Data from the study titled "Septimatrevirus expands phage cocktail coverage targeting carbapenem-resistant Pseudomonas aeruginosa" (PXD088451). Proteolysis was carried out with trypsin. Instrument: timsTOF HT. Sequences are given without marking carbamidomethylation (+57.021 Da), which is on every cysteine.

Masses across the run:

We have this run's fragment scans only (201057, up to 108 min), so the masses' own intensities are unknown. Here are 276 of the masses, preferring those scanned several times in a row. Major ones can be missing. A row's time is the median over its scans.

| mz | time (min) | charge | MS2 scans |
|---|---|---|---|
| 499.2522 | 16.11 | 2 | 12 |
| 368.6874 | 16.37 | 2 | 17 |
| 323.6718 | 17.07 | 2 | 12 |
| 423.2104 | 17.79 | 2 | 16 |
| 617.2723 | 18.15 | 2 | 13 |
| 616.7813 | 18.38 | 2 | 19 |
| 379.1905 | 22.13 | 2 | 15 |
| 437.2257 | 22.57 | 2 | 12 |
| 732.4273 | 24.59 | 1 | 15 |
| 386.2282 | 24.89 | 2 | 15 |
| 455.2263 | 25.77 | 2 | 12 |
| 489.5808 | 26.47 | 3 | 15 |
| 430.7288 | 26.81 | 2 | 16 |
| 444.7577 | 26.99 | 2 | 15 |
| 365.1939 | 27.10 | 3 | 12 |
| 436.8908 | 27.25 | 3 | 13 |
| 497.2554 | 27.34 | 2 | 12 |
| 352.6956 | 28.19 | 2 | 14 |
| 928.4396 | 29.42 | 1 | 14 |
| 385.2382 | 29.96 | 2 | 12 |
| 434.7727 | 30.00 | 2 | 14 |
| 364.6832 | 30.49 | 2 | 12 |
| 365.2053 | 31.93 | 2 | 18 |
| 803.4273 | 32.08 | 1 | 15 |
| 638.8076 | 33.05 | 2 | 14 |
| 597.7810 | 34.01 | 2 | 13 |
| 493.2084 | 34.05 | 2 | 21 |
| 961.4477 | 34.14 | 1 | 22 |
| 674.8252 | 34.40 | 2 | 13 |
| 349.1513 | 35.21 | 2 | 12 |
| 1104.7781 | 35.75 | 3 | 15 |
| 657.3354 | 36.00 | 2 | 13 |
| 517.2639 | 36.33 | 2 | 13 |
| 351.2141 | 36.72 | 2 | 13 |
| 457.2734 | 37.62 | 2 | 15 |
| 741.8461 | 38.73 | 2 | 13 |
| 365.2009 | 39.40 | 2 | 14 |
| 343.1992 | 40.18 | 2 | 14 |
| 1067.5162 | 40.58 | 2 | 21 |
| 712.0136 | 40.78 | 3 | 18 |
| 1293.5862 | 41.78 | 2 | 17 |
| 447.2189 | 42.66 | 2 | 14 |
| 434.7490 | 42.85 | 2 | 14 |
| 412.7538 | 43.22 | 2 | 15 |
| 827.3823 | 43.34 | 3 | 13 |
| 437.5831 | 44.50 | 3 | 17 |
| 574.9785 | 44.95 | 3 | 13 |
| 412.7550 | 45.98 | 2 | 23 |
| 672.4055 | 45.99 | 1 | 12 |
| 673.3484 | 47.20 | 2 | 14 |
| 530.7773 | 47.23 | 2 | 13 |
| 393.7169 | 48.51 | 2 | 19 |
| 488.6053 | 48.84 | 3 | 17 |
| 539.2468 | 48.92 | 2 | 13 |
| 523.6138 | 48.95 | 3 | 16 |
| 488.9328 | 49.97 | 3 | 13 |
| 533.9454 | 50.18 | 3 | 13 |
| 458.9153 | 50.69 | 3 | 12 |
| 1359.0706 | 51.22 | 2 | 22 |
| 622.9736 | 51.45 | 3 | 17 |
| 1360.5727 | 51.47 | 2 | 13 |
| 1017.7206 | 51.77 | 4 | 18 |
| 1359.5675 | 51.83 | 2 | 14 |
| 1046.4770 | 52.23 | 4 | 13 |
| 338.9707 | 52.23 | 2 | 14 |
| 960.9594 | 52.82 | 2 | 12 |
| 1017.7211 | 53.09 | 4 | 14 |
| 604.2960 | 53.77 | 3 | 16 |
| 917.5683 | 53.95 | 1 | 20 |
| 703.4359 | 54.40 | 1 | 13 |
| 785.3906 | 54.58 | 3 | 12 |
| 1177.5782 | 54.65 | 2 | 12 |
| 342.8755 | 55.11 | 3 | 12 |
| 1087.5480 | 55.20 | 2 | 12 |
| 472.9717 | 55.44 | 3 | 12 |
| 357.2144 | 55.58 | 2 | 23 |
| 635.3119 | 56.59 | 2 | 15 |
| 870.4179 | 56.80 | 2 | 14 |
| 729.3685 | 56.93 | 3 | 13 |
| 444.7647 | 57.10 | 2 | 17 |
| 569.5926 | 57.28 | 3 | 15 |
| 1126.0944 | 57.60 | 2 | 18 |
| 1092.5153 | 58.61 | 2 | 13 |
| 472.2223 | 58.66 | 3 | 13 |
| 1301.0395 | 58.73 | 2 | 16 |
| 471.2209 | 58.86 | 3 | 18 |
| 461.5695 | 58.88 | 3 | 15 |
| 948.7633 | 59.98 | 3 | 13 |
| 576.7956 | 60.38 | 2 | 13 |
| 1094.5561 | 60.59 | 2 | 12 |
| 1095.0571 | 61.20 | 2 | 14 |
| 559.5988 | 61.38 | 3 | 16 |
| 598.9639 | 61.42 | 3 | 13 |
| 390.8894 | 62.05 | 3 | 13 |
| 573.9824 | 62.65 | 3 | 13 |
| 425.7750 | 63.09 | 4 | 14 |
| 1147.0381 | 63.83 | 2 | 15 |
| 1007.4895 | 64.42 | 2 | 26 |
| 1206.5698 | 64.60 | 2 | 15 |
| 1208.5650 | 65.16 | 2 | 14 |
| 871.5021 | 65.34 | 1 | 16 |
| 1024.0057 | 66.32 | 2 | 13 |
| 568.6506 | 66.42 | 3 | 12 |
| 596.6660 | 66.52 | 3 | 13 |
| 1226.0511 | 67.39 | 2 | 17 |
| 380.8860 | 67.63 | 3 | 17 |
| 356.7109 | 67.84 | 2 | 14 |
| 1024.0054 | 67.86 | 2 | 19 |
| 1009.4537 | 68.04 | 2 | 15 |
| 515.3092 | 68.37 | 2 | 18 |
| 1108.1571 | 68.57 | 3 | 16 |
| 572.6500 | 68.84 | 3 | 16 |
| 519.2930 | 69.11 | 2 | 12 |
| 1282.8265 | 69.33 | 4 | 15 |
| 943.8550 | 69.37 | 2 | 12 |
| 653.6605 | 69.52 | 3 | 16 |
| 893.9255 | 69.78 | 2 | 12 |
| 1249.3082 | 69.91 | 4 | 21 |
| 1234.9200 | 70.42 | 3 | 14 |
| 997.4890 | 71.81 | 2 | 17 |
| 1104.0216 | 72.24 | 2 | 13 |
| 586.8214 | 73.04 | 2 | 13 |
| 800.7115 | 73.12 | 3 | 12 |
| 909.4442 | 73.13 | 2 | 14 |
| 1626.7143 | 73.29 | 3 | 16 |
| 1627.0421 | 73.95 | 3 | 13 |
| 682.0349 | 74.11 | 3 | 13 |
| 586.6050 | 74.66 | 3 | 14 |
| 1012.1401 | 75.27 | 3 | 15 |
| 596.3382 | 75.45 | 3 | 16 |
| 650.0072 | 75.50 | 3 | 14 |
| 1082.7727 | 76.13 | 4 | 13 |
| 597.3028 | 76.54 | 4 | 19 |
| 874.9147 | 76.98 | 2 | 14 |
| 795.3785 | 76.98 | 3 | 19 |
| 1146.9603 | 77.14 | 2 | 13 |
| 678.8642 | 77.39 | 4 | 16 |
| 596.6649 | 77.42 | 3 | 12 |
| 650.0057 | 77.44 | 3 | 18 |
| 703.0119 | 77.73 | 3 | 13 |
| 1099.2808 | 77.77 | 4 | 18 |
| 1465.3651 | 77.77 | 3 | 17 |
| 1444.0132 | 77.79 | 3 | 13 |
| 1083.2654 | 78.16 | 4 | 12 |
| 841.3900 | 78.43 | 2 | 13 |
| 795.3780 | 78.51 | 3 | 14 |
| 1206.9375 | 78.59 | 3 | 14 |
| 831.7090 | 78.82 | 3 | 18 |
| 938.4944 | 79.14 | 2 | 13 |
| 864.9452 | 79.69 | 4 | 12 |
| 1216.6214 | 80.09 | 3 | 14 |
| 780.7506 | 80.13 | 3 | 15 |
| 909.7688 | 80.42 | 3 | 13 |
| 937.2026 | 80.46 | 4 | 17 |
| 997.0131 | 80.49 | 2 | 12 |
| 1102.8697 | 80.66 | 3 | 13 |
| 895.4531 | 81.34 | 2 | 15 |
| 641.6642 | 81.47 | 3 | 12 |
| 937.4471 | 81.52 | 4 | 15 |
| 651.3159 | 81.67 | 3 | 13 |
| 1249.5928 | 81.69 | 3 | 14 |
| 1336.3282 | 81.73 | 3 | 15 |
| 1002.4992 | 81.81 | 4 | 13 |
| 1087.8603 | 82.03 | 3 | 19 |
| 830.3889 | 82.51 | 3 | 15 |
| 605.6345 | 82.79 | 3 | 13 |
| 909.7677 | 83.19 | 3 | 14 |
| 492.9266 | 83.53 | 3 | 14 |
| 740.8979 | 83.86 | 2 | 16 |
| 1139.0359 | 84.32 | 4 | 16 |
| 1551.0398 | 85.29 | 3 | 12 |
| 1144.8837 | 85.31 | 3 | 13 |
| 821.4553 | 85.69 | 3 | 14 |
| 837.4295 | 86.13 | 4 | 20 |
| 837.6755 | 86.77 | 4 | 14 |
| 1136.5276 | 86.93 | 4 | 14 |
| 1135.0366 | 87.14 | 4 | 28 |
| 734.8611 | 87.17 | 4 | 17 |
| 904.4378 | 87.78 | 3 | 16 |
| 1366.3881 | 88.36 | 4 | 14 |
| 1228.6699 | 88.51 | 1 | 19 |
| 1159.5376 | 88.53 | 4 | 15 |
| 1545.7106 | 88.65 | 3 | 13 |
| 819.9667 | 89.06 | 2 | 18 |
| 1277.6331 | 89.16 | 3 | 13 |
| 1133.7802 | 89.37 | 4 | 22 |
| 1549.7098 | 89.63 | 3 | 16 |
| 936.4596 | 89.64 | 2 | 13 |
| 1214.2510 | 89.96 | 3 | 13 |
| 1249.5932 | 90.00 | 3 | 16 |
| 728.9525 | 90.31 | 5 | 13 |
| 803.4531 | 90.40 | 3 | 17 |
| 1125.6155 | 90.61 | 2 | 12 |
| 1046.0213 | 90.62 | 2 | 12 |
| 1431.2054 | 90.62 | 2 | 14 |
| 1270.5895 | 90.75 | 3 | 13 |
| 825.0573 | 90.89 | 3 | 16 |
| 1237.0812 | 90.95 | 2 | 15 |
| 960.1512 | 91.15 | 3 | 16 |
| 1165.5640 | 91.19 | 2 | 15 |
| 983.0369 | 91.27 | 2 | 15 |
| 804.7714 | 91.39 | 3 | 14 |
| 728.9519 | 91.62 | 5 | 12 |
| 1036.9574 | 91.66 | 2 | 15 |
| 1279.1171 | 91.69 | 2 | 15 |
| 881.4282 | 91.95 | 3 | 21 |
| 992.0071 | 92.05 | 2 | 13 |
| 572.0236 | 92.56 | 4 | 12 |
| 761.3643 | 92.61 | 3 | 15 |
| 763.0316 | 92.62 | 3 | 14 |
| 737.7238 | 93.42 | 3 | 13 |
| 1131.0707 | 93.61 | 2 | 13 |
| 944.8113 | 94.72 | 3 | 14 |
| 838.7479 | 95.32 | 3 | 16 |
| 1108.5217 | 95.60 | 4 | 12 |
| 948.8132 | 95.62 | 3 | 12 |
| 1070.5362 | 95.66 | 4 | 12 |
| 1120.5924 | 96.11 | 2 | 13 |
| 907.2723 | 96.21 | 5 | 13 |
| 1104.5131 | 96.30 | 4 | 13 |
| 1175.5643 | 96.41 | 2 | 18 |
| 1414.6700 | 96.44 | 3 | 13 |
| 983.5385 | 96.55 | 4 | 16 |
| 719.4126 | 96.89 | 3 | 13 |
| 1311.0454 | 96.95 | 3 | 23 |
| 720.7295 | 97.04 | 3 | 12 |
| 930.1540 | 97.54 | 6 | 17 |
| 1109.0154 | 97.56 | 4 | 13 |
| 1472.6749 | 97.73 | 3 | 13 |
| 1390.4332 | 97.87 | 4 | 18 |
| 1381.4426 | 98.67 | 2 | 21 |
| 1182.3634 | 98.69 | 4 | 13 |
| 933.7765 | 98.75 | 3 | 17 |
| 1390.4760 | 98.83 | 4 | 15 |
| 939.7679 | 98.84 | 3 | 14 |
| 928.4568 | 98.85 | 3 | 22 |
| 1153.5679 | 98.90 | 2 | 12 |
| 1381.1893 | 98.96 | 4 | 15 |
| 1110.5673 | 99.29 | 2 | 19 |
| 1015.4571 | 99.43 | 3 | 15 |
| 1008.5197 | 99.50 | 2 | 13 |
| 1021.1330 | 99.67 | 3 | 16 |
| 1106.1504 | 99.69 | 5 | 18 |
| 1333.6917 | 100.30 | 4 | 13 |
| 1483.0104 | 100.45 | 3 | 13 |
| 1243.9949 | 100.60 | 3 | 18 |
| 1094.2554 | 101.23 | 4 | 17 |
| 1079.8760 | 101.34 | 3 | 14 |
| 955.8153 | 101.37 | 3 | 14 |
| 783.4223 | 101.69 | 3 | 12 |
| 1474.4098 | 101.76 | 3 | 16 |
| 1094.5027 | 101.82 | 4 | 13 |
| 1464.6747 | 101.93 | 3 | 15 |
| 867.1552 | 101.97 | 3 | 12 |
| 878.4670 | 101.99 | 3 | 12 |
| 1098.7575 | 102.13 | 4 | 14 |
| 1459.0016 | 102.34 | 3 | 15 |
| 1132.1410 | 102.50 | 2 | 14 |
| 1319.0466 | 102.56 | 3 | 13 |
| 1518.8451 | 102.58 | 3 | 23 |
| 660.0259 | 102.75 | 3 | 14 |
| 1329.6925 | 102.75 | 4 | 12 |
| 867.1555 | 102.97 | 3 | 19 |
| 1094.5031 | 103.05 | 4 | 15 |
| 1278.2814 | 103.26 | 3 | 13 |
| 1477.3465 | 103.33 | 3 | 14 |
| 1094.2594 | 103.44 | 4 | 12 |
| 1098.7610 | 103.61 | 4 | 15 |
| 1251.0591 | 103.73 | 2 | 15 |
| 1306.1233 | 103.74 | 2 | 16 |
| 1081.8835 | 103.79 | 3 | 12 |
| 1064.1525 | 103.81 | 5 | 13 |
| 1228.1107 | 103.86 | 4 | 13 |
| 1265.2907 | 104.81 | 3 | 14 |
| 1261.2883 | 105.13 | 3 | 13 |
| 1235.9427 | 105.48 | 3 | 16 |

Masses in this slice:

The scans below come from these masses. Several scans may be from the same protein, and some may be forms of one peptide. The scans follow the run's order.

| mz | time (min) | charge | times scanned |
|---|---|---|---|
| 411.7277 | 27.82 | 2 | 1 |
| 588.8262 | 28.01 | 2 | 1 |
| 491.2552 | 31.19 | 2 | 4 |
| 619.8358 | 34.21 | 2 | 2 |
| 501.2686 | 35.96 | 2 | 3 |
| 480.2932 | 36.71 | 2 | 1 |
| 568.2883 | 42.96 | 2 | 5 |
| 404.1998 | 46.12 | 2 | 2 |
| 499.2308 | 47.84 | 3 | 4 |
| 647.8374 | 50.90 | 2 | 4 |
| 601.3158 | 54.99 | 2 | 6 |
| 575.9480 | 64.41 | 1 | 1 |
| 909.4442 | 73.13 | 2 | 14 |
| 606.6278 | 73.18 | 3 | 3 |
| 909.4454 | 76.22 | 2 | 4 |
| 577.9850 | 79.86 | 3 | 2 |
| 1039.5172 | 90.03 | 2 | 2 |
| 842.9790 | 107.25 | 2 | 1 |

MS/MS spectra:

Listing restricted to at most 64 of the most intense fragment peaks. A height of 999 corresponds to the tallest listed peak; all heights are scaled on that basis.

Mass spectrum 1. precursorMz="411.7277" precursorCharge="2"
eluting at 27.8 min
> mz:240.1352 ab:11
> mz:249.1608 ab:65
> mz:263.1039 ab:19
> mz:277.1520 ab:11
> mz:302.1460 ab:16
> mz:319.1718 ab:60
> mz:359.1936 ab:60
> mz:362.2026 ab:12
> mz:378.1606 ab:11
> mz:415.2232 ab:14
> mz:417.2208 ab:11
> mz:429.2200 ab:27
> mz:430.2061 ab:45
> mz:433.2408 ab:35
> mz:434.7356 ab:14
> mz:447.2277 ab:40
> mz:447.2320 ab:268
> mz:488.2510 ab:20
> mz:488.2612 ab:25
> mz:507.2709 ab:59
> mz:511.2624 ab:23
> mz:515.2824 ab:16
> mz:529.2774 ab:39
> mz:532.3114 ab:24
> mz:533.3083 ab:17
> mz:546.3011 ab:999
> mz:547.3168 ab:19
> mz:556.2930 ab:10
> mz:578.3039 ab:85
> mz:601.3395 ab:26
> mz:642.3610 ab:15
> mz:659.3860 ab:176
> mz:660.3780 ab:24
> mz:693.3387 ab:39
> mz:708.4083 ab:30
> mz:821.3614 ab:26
Suggested sequence: YIVQSGR
Confidence in the match: 90%
Marked peaks: {"546.3011": "y5", "447.2320": "y4", "659.3860": "y6", "249.1608": "a2", "319.1718": "y3", "430.2061": "y4-17", "529.2774": "y5-17", "429.2200": "y4-18", "302.1460": "y3-17", "642.3610": "y6-17", "277.1520": "b2"}

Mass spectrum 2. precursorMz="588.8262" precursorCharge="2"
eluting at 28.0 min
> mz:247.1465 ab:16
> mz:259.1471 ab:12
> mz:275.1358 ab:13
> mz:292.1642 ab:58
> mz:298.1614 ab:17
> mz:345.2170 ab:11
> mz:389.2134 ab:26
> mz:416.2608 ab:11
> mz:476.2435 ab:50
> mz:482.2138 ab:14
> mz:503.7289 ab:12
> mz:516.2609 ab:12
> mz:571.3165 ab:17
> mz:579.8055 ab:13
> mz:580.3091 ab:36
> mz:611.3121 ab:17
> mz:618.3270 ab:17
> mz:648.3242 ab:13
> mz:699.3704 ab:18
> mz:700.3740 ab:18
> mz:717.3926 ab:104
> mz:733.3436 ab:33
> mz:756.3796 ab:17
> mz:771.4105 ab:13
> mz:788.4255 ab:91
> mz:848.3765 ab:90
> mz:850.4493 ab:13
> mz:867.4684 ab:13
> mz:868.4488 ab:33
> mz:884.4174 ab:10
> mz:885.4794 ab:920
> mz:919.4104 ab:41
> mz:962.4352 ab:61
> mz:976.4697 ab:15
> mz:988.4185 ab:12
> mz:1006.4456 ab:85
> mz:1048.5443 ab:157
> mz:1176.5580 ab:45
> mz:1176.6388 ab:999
Suggested sequence: KYPAQLSGGQK
Confidence in the match: 99%
Marked peaks: {"1176.6388": "precursor", "885.4794": "y9", "1048.5443": "y10", "717.3926": "y7", "788.4255": "b7", "292.1642": "b2", "476.2435": "y5", "580.3091": "precursor-17^2", "868.4488": "y9-17", "389.2134": "b3", "700.3740": "y7-17", "699.3704": "y7-18", "571.3165": "y6-18", "867.4684": "y9-18", "771.4105": "b7-17", "579.8055": "precursor-18^2", "275.1358": "b2-17", "516.2609": "y10-17^2"}

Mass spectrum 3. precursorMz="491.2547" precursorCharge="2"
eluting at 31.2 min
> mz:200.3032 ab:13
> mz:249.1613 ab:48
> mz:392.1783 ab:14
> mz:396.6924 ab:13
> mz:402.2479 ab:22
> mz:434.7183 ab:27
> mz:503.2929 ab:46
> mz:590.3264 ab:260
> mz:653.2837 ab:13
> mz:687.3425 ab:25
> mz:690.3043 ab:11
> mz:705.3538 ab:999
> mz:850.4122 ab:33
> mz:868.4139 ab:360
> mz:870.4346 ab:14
Suggested sequence: LYDSTQVR
Confidence in the match: 99%
Marked peaks: {"705.3538": "y6", "868.4139": "y7", "590.3264": "y5", "249.1613": "a2", "503.2929": "y4", "850.4122": "y7-18", "434.7183": "y7^2", "687.3425": "y6-18", "402.2479": "y3", "392.1783": "b3", "690.3043": "b6-18"}

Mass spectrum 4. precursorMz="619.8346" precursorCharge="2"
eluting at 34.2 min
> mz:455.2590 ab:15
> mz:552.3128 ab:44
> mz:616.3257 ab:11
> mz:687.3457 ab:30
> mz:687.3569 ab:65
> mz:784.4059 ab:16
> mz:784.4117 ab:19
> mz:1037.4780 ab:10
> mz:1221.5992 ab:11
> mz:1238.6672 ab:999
Suggested sequence: SRPQFAPPPGGK
Confidence in the match: 90%
Marked peaks: {"1238.6672": "precursor", "687.3569": "b6", "552.3128": "y6", "784.4117": "b7", "455.2590": "y5", "616.3257": "b5"}

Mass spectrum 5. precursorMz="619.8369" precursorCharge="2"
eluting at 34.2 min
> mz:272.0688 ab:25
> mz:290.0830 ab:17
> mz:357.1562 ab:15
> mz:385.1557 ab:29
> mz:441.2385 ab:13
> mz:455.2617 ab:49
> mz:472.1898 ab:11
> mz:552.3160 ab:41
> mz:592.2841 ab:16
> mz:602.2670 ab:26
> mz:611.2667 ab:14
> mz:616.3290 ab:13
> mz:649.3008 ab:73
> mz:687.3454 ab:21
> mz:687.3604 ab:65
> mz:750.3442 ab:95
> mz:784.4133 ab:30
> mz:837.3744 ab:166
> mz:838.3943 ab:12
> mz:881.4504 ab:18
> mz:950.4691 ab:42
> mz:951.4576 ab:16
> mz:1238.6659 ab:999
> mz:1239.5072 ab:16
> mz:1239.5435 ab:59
The same precursor as scan 4 and at about the same time. Recurring here: scan 4's b5, b6, b7, y5 and y6.
Suggested sequence: SRPQFAPPPGGK
Confidence in the match: 85%
Runners-up: something else (confidence 15%)
Marked peaks: {"1238.6659": "precursor", "687.3604": "b6", "455.2617": "y5", "552.3160": "y6", "784.4133": "b7", "881.4504": "b8", "616.3290": "b5", "441.2385": "b8^2"}

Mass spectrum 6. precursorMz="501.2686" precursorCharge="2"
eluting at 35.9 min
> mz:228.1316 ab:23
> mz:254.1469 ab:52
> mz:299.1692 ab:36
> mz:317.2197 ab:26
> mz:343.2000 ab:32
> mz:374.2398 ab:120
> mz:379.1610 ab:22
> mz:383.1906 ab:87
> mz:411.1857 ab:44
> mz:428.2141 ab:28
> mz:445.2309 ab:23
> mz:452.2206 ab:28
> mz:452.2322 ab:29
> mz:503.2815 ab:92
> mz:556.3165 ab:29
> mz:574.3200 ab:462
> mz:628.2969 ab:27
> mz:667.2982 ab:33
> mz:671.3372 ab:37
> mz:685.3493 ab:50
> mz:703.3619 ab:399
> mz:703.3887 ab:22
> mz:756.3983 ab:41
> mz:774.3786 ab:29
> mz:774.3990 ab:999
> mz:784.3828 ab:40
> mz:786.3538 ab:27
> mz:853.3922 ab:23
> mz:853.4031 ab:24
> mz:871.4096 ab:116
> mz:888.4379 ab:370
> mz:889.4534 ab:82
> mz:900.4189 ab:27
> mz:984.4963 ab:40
Suggested sequence: LNAEAEGLGK
Confidence in the match: 99%
Marked peaks: {"774.3990": "y8", "574.3200": "y6", "703.3619": "y7", "888.4379": "y9", "374.2398": "y4", "871.4096": "y9-17", "503.2815": "y5", "685.3493": "y7-18", "411.1857": "b4-17", "299.1692": "b3", "667.2982": "b7-18", "428.2141": "b4", "628.2969": "b6", "317.2197": "y3", "228.1316": "b2"}

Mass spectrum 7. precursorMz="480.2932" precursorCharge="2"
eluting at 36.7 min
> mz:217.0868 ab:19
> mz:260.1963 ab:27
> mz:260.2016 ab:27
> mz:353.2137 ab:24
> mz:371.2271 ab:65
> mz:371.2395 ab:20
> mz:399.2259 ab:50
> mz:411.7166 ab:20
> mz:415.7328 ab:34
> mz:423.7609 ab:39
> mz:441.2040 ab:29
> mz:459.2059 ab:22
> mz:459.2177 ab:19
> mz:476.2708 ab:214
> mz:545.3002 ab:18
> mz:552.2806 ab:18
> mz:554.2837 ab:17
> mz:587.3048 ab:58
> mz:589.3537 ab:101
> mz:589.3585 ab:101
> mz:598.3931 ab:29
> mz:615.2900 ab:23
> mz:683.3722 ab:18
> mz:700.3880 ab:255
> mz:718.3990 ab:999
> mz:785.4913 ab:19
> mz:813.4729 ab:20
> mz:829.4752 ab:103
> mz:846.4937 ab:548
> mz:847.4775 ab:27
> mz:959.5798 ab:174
Suggested sequence: IKEISELK
Confidence in the match: 98%
Marked peaks: {"718.3990": "y6", "846.4937": "y7", "700.3880": "b6", "476.2708": "y4", "959.5798": "precursor", "829.4752": "y7-17", "589.3537": "y5", "371.2271": "b3", "260.1963": "y2", "353.2137": "b3-18", "459.2059": "internal EISE", "813.4729": "b7"}

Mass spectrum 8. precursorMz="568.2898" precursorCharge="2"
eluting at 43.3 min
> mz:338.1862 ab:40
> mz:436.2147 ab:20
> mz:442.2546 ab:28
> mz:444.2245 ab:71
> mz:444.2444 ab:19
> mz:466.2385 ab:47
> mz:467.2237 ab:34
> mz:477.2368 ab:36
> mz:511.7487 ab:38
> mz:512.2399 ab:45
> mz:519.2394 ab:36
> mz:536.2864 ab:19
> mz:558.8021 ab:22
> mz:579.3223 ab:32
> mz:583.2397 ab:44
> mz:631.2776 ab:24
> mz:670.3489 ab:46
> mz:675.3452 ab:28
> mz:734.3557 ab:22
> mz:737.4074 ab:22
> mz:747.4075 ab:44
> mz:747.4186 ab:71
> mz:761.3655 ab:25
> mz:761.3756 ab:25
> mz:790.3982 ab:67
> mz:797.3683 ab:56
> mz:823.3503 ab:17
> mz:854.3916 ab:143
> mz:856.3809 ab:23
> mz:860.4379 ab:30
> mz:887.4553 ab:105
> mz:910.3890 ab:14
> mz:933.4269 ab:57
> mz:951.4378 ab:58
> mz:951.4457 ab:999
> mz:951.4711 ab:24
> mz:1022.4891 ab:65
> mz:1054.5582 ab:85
Suggested sequence: LAGTTPEQYR
Confidence in the match: 35%
Runners-up: something else (confidence 65%)
Marked peaks: {"951.4457": "y8", "1022.4891": "y9", "933.4269": "y8-18", "466.2385": "y3", "670.3489": "b7", "338.1862": "y2", "511.7487": "y9^2", "467.2237": "y8-18^2", "444.2444": "b5"}

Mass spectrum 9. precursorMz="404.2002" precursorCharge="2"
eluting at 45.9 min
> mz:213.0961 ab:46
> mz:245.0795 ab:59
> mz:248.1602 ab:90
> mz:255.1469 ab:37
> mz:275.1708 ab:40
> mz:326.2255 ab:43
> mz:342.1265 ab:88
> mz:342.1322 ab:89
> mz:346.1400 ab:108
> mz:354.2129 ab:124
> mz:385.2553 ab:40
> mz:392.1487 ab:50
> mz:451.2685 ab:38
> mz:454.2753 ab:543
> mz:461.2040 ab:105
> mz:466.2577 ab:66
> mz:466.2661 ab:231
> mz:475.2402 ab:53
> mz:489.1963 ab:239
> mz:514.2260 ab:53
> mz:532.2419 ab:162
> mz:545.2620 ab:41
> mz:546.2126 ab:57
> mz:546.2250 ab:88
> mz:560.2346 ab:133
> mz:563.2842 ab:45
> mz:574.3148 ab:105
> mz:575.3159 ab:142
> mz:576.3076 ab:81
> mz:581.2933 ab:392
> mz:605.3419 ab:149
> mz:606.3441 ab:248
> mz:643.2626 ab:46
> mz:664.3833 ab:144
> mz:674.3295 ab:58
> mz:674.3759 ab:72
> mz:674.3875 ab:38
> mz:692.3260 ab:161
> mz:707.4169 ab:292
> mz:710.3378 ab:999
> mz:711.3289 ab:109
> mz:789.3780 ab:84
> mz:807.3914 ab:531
Suggested sequence: PEDFATK
Confidence in the match: 99%
Marked peaks: {"710.3378": "y6", "807.3914": "precursor", "581.2933": "y5", "489.1963": "b4", "466.2661": "y4", "532.2419": "a5", "692.3260": "y6-18", "560.2346": "b5", "461.2040": "a4", "248.1602": "y2", "342.1322": "b3", "392.1487": "internal EDF", "563.2842": "y5-18"}

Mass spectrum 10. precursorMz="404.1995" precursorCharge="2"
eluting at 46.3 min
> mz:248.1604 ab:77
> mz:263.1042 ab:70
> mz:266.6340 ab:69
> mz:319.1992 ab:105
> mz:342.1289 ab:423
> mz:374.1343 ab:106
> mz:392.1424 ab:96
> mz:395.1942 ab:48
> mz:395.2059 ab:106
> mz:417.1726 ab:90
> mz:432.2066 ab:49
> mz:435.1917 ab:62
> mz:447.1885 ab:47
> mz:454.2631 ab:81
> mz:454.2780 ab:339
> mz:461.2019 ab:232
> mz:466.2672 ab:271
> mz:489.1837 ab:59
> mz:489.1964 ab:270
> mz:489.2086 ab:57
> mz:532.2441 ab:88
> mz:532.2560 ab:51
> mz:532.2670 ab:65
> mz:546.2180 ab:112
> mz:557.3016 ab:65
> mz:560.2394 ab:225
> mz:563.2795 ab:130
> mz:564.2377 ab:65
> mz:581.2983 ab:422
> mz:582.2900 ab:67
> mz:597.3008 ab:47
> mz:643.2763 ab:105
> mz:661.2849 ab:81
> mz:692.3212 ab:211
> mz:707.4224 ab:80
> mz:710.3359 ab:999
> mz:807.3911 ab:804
The same precursor as scan 9 and at about the same time. The peaks in common include that scan's b3, b4, b5, y2, y4, y5 and y6.
Suggested sequence: PEDFATK
Confidence in the match: 99%
Marked peaks: {"710.3359": "y6", "807.3911": "precursor", "342.1289": "b3", "581.2983": "y5", "466.2672": "y4", "489.1964": "b4", "461.2019": "a4", "560.2394": "b5", "692.3212": "y6-18", "563.2795": "y5-18", "643.2763": "b6-18", "319.1992": "y3", "532.2441": "a5", "661.2849": "b6", "248.1604": "y2", "263.1042": "internal DF", "435.1917": "internal DFAT", "395.1942": "precursor-18^2"}

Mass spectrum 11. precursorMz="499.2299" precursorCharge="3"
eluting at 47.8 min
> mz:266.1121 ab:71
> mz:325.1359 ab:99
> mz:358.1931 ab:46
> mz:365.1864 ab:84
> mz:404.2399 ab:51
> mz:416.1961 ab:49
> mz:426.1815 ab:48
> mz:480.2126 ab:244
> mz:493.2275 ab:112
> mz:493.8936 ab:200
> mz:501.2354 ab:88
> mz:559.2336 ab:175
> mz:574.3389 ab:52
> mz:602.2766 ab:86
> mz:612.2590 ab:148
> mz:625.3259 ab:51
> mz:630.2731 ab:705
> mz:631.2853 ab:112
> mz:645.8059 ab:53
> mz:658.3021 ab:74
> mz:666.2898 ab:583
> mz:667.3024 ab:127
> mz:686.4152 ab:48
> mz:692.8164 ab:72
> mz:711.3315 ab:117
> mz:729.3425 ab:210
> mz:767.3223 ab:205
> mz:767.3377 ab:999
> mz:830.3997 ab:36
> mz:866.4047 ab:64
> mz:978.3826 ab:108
Suggested sequence: DGKEEAVTWDSMK
Confidence in the match: 99%
Marked peaks: {"767.3377": "y6", "630.2731": "b6", "666.2898": "y5", "480.2126": "y4", "729.3425": "b7", "559.2336": "b5", "612.2590": "b6-18", "711.3315": "b7-18", "493.2275": "precursor-18^3", "325.1359": "y5-17^2", "602.2766": "a6", "365.1864": "y3", "866.4047": "y7", "830.3997": "b8"}

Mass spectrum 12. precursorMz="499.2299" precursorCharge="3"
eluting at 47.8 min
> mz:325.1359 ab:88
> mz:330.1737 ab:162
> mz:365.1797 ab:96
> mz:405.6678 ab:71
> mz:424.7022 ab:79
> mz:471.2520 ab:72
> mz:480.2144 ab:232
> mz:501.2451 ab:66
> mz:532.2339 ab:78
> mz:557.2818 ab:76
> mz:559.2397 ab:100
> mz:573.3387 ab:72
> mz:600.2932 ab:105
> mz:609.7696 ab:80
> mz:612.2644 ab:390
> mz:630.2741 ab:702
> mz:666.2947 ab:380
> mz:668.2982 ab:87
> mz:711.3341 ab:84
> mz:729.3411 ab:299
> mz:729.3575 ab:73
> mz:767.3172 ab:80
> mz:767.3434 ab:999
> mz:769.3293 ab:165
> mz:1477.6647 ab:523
Same precursor as scan 11 and at about the same time. Shared peaks include that scan's b5, b6, b7, y4, y5 and y6.
Suggested sequence: DGKEEAVTWDSMK
Confidence in the match: 99%
Marked peaks: {"767.3434": "y6", "630.2741": "b6", "612.2644": "b6-18", "666.2947": "y5", "729.3411": "b7", "480.2144": "y4", "559.2397": "b5", "325.1359": "y5-17^2", "711.3341": "b7-18", "609.7696": "b11^2", "424.7022": "y7-18^2"}

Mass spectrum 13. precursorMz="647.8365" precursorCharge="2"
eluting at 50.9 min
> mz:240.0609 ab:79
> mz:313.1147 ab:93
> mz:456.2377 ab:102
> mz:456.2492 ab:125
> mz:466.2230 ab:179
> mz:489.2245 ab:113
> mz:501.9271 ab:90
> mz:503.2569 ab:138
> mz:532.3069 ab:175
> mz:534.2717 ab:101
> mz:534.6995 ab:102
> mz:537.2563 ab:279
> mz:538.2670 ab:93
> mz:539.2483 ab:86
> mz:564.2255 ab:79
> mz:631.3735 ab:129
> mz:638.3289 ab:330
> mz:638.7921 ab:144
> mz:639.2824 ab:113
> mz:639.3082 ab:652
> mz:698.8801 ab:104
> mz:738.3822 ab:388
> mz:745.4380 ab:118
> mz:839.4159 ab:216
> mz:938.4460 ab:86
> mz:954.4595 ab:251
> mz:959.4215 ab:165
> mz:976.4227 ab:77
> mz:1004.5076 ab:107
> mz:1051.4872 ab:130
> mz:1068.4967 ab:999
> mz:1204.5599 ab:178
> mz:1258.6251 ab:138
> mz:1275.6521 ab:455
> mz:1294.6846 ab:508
Suggested sequence: LLNDTVTAYER
Confidence in the match: 99%
Marked peaks: {"1068.4967": "y9", "639.3082": "y5", "738.3822": "y6", "954.4595": "y8", "839.4159": "y7", "1051.4872": "y9-17", "456.2492": "b4", "538.2670": "y4"}

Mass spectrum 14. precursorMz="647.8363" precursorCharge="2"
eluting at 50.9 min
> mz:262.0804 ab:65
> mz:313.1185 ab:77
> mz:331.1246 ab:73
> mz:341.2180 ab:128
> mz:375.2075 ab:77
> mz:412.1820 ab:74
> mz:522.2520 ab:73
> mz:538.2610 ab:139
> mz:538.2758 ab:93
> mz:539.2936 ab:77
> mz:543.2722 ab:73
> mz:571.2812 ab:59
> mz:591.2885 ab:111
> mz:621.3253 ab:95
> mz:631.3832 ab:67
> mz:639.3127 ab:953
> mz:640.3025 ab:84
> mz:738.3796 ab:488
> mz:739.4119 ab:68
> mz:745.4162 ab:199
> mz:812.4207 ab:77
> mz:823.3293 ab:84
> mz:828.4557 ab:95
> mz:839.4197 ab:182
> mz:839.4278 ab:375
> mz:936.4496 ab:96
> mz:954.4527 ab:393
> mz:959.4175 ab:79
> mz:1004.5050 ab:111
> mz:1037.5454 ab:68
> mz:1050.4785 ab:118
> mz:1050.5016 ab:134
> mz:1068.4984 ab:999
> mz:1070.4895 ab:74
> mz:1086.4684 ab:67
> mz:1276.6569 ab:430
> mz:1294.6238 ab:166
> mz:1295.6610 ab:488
Same precursor as scan 13 and at about the same time. Recurring here: scan 13's y4, y5, y6, y7, y8 and y9.
Suggested sequence: LLNDTVTAYER
Confidence in the match: 99%
Marked peaks: {"1068.4984": "y9", "639.3127": "y5", "738.3796": "y6", "954.4527": "y8", "839.4278": "y7", "538.2610": "y4", "341.2180": "b3", "1050.4785": "y9-18", "591.2885": "y10^2", "936.4496": "y8-18", "828.4557": "b8", "331.1246": "internal NDT", "739.4119": "b7-18"}

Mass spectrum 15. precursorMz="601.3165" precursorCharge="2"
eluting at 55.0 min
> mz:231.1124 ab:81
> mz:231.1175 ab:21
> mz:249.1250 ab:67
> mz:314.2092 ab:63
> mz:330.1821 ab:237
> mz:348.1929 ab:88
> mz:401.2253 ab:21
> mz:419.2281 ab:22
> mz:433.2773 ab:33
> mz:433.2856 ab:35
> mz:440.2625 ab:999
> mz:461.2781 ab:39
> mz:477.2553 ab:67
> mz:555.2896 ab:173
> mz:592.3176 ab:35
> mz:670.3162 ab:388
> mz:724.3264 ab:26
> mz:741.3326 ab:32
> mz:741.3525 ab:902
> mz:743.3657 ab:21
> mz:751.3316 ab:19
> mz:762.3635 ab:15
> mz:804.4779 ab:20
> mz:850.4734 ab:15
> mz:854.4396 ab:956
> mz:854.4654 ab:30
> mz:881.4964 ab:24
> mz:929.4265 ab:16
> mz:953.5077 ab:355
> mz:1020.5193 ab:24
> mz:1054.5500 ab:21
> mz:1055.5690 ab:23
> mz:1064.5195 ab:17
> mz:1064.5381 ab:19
Suggested sequence: FTVLADDPAPR
Confidence in the match: 99%
Marked peaks: {"440.2625": "y4", "854.4396": "y8", "741.3525": "y7", "670.3162": "y6", "953.5077": "y9", "330.1821": "b3-18", "555.2896": "y5", "348.1929": "b3", "231.1124": "b2-18", "249.1250": "b2", "477.2553": "y9^2", "314.2092": "internal TVL", "461.2781": "b4", "592.3176": "precursor-18^2", "724.3264": "y7-17", "1054.5500": "y10", "762.3635": "b7"}

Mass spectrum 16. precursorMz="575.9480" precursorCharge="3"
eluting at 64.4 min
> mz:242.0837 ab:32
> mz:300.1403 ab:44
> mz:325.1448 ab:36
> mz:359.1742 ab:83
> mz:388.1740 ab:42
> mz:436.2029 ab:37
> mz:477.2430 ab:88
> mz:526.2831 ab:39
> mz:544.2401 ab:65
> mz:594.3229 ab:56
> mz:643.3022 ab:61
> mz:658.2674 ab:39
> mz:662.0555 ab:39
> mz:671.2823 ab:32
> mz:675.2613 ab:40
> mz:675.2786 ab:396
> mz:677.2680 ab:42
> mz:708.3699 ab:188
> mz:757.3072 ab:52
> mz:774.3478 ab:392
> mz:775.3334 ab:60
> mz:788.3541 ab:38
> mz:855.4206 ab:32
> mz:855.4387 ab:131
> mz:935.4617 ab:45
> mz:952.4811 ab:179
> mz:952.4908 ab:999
Suggested sequence: NDKGEMVPFNAFATGK
Confidence in the match: 90%
Marked peaks: {"952.4908": "y9", "675.2786": "b6", "774.3478": "b7", "708.3699": "y7", "855.4387": "y8", "359.1742": "internal PFN", "544.2401": "b5", "594.3229": "y6", "935.4617": "y9-17", "526.2831": "y10^2", "436.2029": "b8^2"}

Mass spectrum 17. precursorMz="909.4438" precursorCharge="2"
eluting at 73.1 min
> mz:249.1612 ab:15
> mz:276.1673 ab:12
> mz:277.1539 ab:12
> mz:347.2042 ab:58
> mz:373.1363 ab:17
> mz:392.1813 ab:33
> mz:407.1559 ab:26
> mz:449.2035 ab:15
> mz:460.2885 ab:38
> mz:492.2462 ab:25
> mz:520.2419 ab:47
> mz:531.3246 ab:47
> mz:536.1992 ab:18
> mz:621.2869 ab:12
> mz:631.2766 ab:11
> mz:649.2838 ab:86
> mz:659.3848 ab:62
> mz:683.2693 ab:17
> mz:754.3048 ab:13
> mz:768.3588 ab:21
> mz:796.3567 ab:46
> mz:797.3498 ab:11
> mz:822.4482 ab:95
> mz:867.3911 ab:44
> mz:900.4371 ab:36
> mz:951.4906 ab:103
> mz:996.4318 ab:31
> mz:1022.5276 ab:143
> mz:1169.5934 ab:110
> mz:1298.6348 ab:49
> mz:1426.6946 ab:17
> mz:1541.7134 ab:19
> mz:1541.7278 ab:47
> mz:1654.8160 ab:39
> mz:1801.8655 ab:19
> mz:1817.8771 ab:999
Suggested sequence: YLDGAEFAEYQALATR
Confidence in the match: 99%
From: Cyanophage baseplate Pam3 plug gp18 domain-containing protein (A0A6M4B9Y7, Pseudomonas phage Epa15)
Marked peaks: {"1817.8771": "precursor", "1022.5276": "y9", "1169.5934": "y10", "951.4906": "y8", "822.4482": "y7", "649.2838": "b6", "659.3848": "y6", "347.2042": "y3", "1298.6348": "y11", "531.3246": "y5", "1541.7278": "y14", "520.2419": "b5", "796.3567": "b7", "867.3911": "b8", "1654.8160": "y15", "460.2885": "y4", "900.4371": "precursor-18^2", "392.1813": "b3", "996.4318": "b9", "492.2462": "a5", "768.3588": "a7", "373.1363": "internal DGAE", "1426.6946": "y13", "449.2035": "b4", "249.1612": "a2", "276.1673": "y2", "621.2869": "a6", "277.1539": "b2", "631.2766": "b6-18"}

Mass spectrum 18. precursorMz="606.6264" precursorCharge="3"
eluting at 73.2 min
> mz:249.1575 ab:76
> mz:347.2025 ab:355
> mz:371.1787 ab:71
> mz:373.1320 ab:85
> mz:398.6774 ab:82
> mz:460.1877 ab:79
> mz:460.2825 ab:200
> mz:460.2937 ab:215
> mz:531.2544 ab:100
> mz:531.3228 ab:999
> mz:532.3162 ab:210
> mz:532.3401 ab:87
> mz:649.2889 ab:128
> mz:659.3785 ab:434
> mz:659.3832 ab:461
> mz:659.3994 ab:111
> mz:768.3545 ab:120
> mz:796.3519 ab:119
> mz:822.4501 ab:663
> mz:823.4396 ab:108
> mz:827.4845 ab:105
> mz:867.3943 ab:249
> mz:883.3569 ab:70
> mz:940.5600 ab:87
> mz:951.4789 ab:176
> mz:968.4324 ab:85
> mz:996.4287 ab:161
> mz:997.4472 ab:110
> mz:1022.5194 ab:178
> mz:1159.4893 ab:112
The same neutral mass as scan 17, at another charge and at about the same time. Shared peaks include scan 17's b9, y3, y4, y5, y6, y7, y8 and y9.
Suggested sequence: YLDGAEFAEYQALATR
Confidence in the match: 99%
From: Cyanophage baseplate Pam3 plug gp18 domain-containing protein (A0A6M4B9Y7, Pseudomonas phage Epa15)
Marked peaks: {"531.3228": "y5", "822.4501": "y7", "659.3832": "y6", "347.2025": "y3", "867.3943": "b8", "460.2825": "y4", "1022.5194": "y9", "951.4789": "y8", "996.4287": "b9", "649.2889": "b6", "768.3545": "a7", "796.3519": "b7", "1159.4893": "b10", "373.1320": "internal DGAE", "968.4324": "a9", "249.1575": "a2"}

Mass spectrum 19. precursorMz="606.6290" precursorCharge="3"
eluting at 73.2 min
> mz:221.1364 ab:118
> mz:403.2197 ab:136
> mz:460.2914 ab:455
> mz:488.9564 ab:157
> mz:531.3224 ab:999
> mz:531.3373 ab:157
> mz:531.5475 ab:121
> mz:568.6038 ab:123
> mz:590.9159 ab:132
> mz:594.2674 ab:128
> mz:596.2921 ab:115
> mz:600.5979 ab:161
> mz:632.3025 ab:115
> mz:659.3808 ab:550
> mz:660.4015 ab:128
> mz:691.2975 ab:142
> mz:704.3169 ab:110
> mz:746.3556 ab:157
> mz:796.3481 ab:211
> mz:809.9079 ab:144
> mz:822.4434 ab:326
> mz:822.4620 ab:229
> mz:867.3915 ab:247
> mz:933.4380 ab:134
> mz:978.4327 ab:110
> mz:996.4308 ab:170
The same precursor as scan 18 and at about the same time. Recurring here: scan 18's b7, b8, b9, y5, y6 and y7.
Suggested sequence: YLDGAEFAEYQALATR
Confidence in the match: 90%
From: Cyanophage baseplate Pam3 plug gp18 domain-containing protein (A0A6M4B9Y7, Pseudomonas phage Epa15)
Marked peaks: {"531.3224": "y5", "659.3808": "y6", "822.4434": "y7", "867.3915": "b8", "796.3481": "b7", "996.4308": "b9"}

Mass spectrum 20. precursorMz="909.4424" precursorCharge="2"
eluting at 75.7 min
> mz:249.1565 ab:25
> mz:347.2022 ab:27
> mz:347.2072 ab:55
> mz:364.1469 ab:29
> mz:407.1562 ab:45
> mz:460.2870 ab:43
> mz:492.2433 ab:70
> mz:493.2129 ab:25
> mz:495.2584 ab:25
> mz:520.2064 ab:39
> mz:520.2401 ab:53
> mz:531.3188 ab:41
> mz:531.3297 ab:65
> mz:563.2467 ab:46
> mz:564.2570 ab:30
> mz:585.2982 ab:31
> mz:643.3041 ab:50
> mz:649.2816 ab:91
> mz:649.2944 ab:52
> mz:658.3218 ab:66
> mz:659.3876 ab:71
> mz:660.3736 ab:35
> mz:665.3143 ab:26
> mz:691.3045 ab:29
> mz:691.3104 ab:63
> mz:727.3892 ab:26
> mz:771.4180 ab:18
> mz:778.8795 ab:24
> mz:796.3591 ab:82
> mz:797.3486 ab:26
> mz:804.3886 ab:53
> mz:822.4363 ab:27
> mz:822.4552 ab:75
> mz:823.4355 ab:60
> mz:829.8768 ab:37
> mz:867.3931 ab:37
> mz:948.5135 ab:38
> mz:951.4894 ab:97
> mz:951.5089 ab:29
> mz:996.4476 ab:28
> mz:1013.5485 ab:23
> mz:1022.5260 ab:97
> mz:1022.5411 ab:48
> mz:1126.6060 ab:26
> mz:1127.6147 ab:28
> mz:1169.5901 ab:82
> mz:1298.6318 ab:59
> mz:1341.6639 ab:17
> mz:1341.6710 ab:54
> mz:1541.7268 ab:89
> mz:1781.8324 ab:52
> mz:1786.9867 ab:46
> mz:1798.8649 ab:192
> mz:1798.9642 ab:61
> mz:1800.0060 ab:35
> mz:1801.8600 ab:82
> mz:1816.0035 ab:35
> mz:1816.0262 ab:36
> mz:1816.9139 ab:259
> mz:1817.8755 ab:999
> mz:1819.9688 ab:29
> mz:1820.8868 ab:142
Same precursor as scan 17, but 3 min later. Shared peaks include scan 17's y5, y6, y7, y8, y9, y10, y11 and y14.
Suggested sequence: YLDGAEFAEYQALATR
Confidence in the match: 99%
From: Cyanophage baseplate Pam3 plug gp18 domain-containing protein (A0A6M4B9Y7, Pseudomonas phage Epa15)
Marked peaks: {"1817.8755": "precursor", "951.4894": "y8", "1022.5260": "y9", "649.2816": "b6", "1541.7268": "y14", "796.3591": "b7", "1169.5901": "y10", "822.4552": "y7", "659.3876": "y6", "492.2433": "a5", "531.3297": "y5", "1298.6318": "y11", "520.2401": "b5", "460.2870": "y4", "867.3931": "b8", "585.2982": "y10^2", "996.4476": "b9", "347.2022": "y3", "249.1565": "a2"}

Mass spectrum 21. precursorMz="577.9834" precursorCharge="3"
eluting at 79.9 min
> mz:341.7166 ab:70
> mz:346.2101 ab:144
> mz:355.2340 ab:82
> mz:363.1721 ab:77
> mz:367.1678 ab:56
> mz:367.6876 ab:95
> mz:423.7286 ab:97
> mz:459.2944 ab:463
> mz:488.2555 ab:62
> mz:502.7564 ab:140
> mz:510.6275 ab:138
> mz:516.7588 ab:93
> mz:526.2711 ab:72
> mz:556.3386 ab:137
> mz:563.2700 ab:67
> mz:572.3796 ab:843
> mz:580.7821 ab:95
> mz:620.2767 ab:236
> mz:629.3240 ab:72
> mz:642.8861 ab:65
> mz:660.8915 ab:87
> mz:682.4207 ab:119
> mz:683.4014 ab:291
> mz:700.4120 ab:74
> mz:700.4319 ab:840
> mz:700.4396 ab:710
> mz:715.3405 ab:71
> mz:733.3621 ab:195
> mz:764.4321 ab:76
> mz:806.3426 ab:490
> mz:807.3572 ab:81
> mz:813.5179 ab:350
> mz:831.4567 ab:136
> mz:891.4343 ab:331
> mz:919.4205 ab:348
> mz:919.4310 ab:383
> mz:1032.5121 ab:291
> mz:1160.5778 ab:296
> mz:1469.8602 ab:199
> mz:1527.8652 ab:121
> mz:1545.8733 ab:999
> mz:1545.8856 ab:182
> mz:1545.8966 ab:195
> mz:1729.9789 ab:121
Suggested sequence: ADPQHAGELLQLLAAGK
Confidence in the match: 99%
Marked peaks: {"1545.8733": "y15", "572.3796": "y6", "700.4319": "y7", "806.3426": "b8", "459.2944": "y5", "919.4310": "b9", "813.5179": "y8", "891.4343": "a9", "1160.5778": "b11", "683.4014": "y7-17", "1032.5121": "b10", "620.2767": "b6", "346.2101": "y4", "1527.8652": "y15-18", "580.7821": "b11^2", "516.7588": "b10^2", "660.8915": "y13^2", "355.2340": "internal LLQ", "764.4321": "y15-18^2"}

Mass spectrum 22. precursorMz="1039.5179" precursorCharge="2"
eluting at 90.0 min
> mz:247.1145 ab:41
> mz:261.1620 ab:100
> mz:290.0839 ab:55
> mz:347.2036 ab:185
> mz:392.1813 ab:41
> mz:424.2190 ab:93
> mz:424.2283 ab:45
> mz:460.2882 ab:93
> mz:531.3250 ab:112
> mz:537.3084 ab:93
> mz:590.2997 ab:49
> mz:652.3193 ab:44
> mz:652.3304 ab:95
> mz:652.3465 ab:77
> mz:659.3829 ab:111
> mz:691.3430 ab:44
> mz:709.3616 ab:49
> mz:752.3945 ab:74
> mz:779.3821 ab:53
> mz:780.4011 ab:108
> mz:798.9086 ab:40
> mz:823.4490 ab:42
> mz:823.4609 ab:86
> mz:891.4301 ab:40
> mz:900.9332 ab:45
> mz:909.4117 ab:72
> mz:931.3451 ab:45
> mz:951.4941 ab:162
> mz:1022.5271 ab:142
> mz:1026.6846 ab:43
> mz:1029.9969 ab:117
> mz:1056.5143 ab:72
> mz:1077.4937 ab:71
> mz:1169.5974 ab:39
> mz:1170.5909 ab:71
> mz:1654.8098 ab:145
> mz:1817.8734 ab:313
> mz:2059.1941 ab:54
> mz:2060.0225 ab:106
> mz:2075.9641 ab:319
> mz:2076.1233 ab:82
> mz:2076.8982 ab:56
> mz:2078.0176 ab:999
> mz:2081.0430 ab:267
Relative to scan 17, this peptide measures about 260.15 Da heavier. Shared peaks include that scan's y3, y4, y5, y6, y8, y9, y10 and y15. Shifted by that mass: scan 17's b2 to 537.3084 (b4 here), b3 to 652.3304 (b5 here), b4 to 709.3616 (b6 here), b5 to 780.4011 (b7 here), b7 to 1056.5143 (b9 here).
Suggested sequence: LFYLDGAEFAEYQALATR
Confidence in the match: 99%
From: Cyanophage baseplate Pam3 plug gp18 domain-containing protein (A0A6M4B9Y7, Pseudomonas phage Epa15)
Marked peaks: {"2078.0176": "precursor", "1817.8734": "y16", "347.2036": "y3", "951.4941": "y8", "1654.8098": "y15", "1022.5271": "y9", "531.3250": "y5", "659.3829": "y6", "780.4011": "b7", "261.1620": "b2", "652.3304": "b5", "424.2190": "b3", "537.3084": "b4", "460.2882": "y4", "752.3945": "a7", "1056.5143": "b9", "709.3616": "b6", "900.9332": "y16-17^2", "691.3430": "b6-18", "392.1813": "internal YLD", "891.4301": "b8-18", "1169.5974": "y10"}

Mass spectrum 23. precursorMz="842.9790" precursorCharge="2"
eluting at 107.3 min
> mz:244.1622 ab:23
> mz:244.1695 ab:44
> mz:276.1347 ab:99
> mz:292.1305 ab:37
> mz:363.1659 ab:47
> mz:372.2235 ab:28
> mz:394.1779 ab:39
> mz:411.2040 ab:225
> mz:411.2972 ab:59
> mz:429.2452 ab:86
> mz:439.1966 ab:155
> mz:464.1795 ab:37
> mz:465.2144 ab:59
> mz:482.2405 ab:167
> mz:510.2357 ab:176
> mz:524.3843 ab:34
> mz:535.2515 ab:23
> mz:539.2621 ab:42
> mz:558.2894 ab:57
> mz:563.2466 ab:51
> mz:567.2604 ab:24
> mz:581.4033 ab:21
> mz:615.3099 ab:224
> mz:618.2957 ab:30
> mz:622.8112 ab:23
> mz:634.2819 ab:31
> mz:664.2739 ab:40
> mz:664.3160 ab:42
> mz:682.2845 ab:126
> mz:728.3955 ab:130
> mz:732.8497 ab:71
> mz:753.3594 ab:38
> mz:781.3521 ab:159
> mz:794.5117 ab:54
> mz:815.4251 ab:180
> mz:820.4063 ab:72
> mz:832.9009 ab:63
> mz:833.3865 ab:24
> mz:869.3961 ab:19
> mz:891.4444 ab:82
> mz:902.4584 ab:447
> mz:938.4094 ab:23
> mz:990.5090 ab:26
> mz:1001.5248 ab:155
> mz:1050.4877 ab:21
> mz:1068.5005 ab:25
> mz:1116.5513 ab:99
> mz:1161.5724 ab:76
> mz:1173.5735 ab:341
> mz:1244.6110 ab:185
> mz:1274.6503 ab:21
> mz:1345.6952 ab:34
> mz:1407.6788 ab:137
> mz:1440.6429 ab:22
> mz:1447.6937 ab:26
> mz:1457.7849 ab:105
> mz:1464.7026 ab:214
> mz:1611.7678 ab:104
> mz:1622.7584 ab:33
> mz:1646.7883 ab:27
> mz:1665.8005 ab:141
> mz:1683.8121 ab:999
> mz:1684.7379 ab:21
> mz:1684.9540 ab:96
Suggested sequence: ILLALGNVAGVSSVEDK
Confidence in the match: 90%
Marked peaks: {"1684.9540": "precursor", "891.4444": "y9", "1161.5724": "y12", "820.4063": "y8", "411.2972": "b4", "794.5117": "b8", "664.3160": "y6", "1345.6952": "y14", "524.3843": "b5", "990.5090": "y10", "1274.6503": "y13", "581.4033": "b6"}

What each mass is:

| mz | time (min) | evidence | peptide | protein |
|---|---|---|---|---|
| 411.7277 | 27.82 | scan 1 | YIVQSGR | - |
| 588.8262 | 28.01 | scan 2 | KYPAQLSGGQK | - |
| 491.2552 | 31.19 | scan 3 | LYDSTQVR | - |
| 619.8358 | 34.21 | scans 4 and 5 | SRPQFAPPPGGK | - |
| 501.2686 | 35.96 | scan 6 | LNAEAEGLGK | - |
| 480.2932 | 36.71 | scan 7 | IKEISELK | - |
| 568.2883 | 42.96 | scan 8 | LAGTTPEQYR (only a guess) | - |
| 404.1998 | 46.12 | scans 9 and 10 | PEDFATK | - |
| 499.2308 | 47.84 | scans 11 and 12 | DGKEEAVTWDSMK | - |
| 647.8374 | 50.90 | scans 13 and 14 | LLNDTVTAYER | - |
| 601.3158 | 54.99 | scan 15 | FTVLADDPAPR | - |
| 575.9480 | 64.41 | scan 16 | NDKGEMVPFNAFATGK | - |
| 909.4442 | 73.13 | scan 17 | YLDGAEFAEYQALATR | Cyanophage baseplate Pam3 plug gp18 domain-containing protein (A0A6M4B9Y7) |
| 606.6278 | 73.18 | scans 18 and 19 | YLDGAEFAEYQALATR | Cyanophage baseplate Pam3 plug gp18 domain-containing protein (A0A6M4B9Y7) |
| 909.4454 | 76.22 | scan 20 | YLDGAEFAEYQALATR | Cyanophage baseplate Pam3 plug gp18 domain-containing protein (A0A6M4B9Y7) |
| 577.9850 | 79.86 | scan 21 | ADPQHAGELLQLLAAGK | - |
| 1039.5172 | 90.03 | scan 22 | LFYLDGAEFAEYQALATR | Cyanophage baseplate Pam3 plug gp18 domain-containing protein (A0A6M4B9Y7) |
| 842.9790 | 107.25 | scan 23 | ILLALGNVAGVSSVEDK | - |

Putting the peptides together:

- Scans 17, 18, 19, 20 and 22: 2 peptides of Cyanophage baseplate Pam3 plug gp18 domain-containing protein (A0A6M4B9Y7, Pseudomonas phage Epa15). These scans cover residues 88-105 of its 107 residues.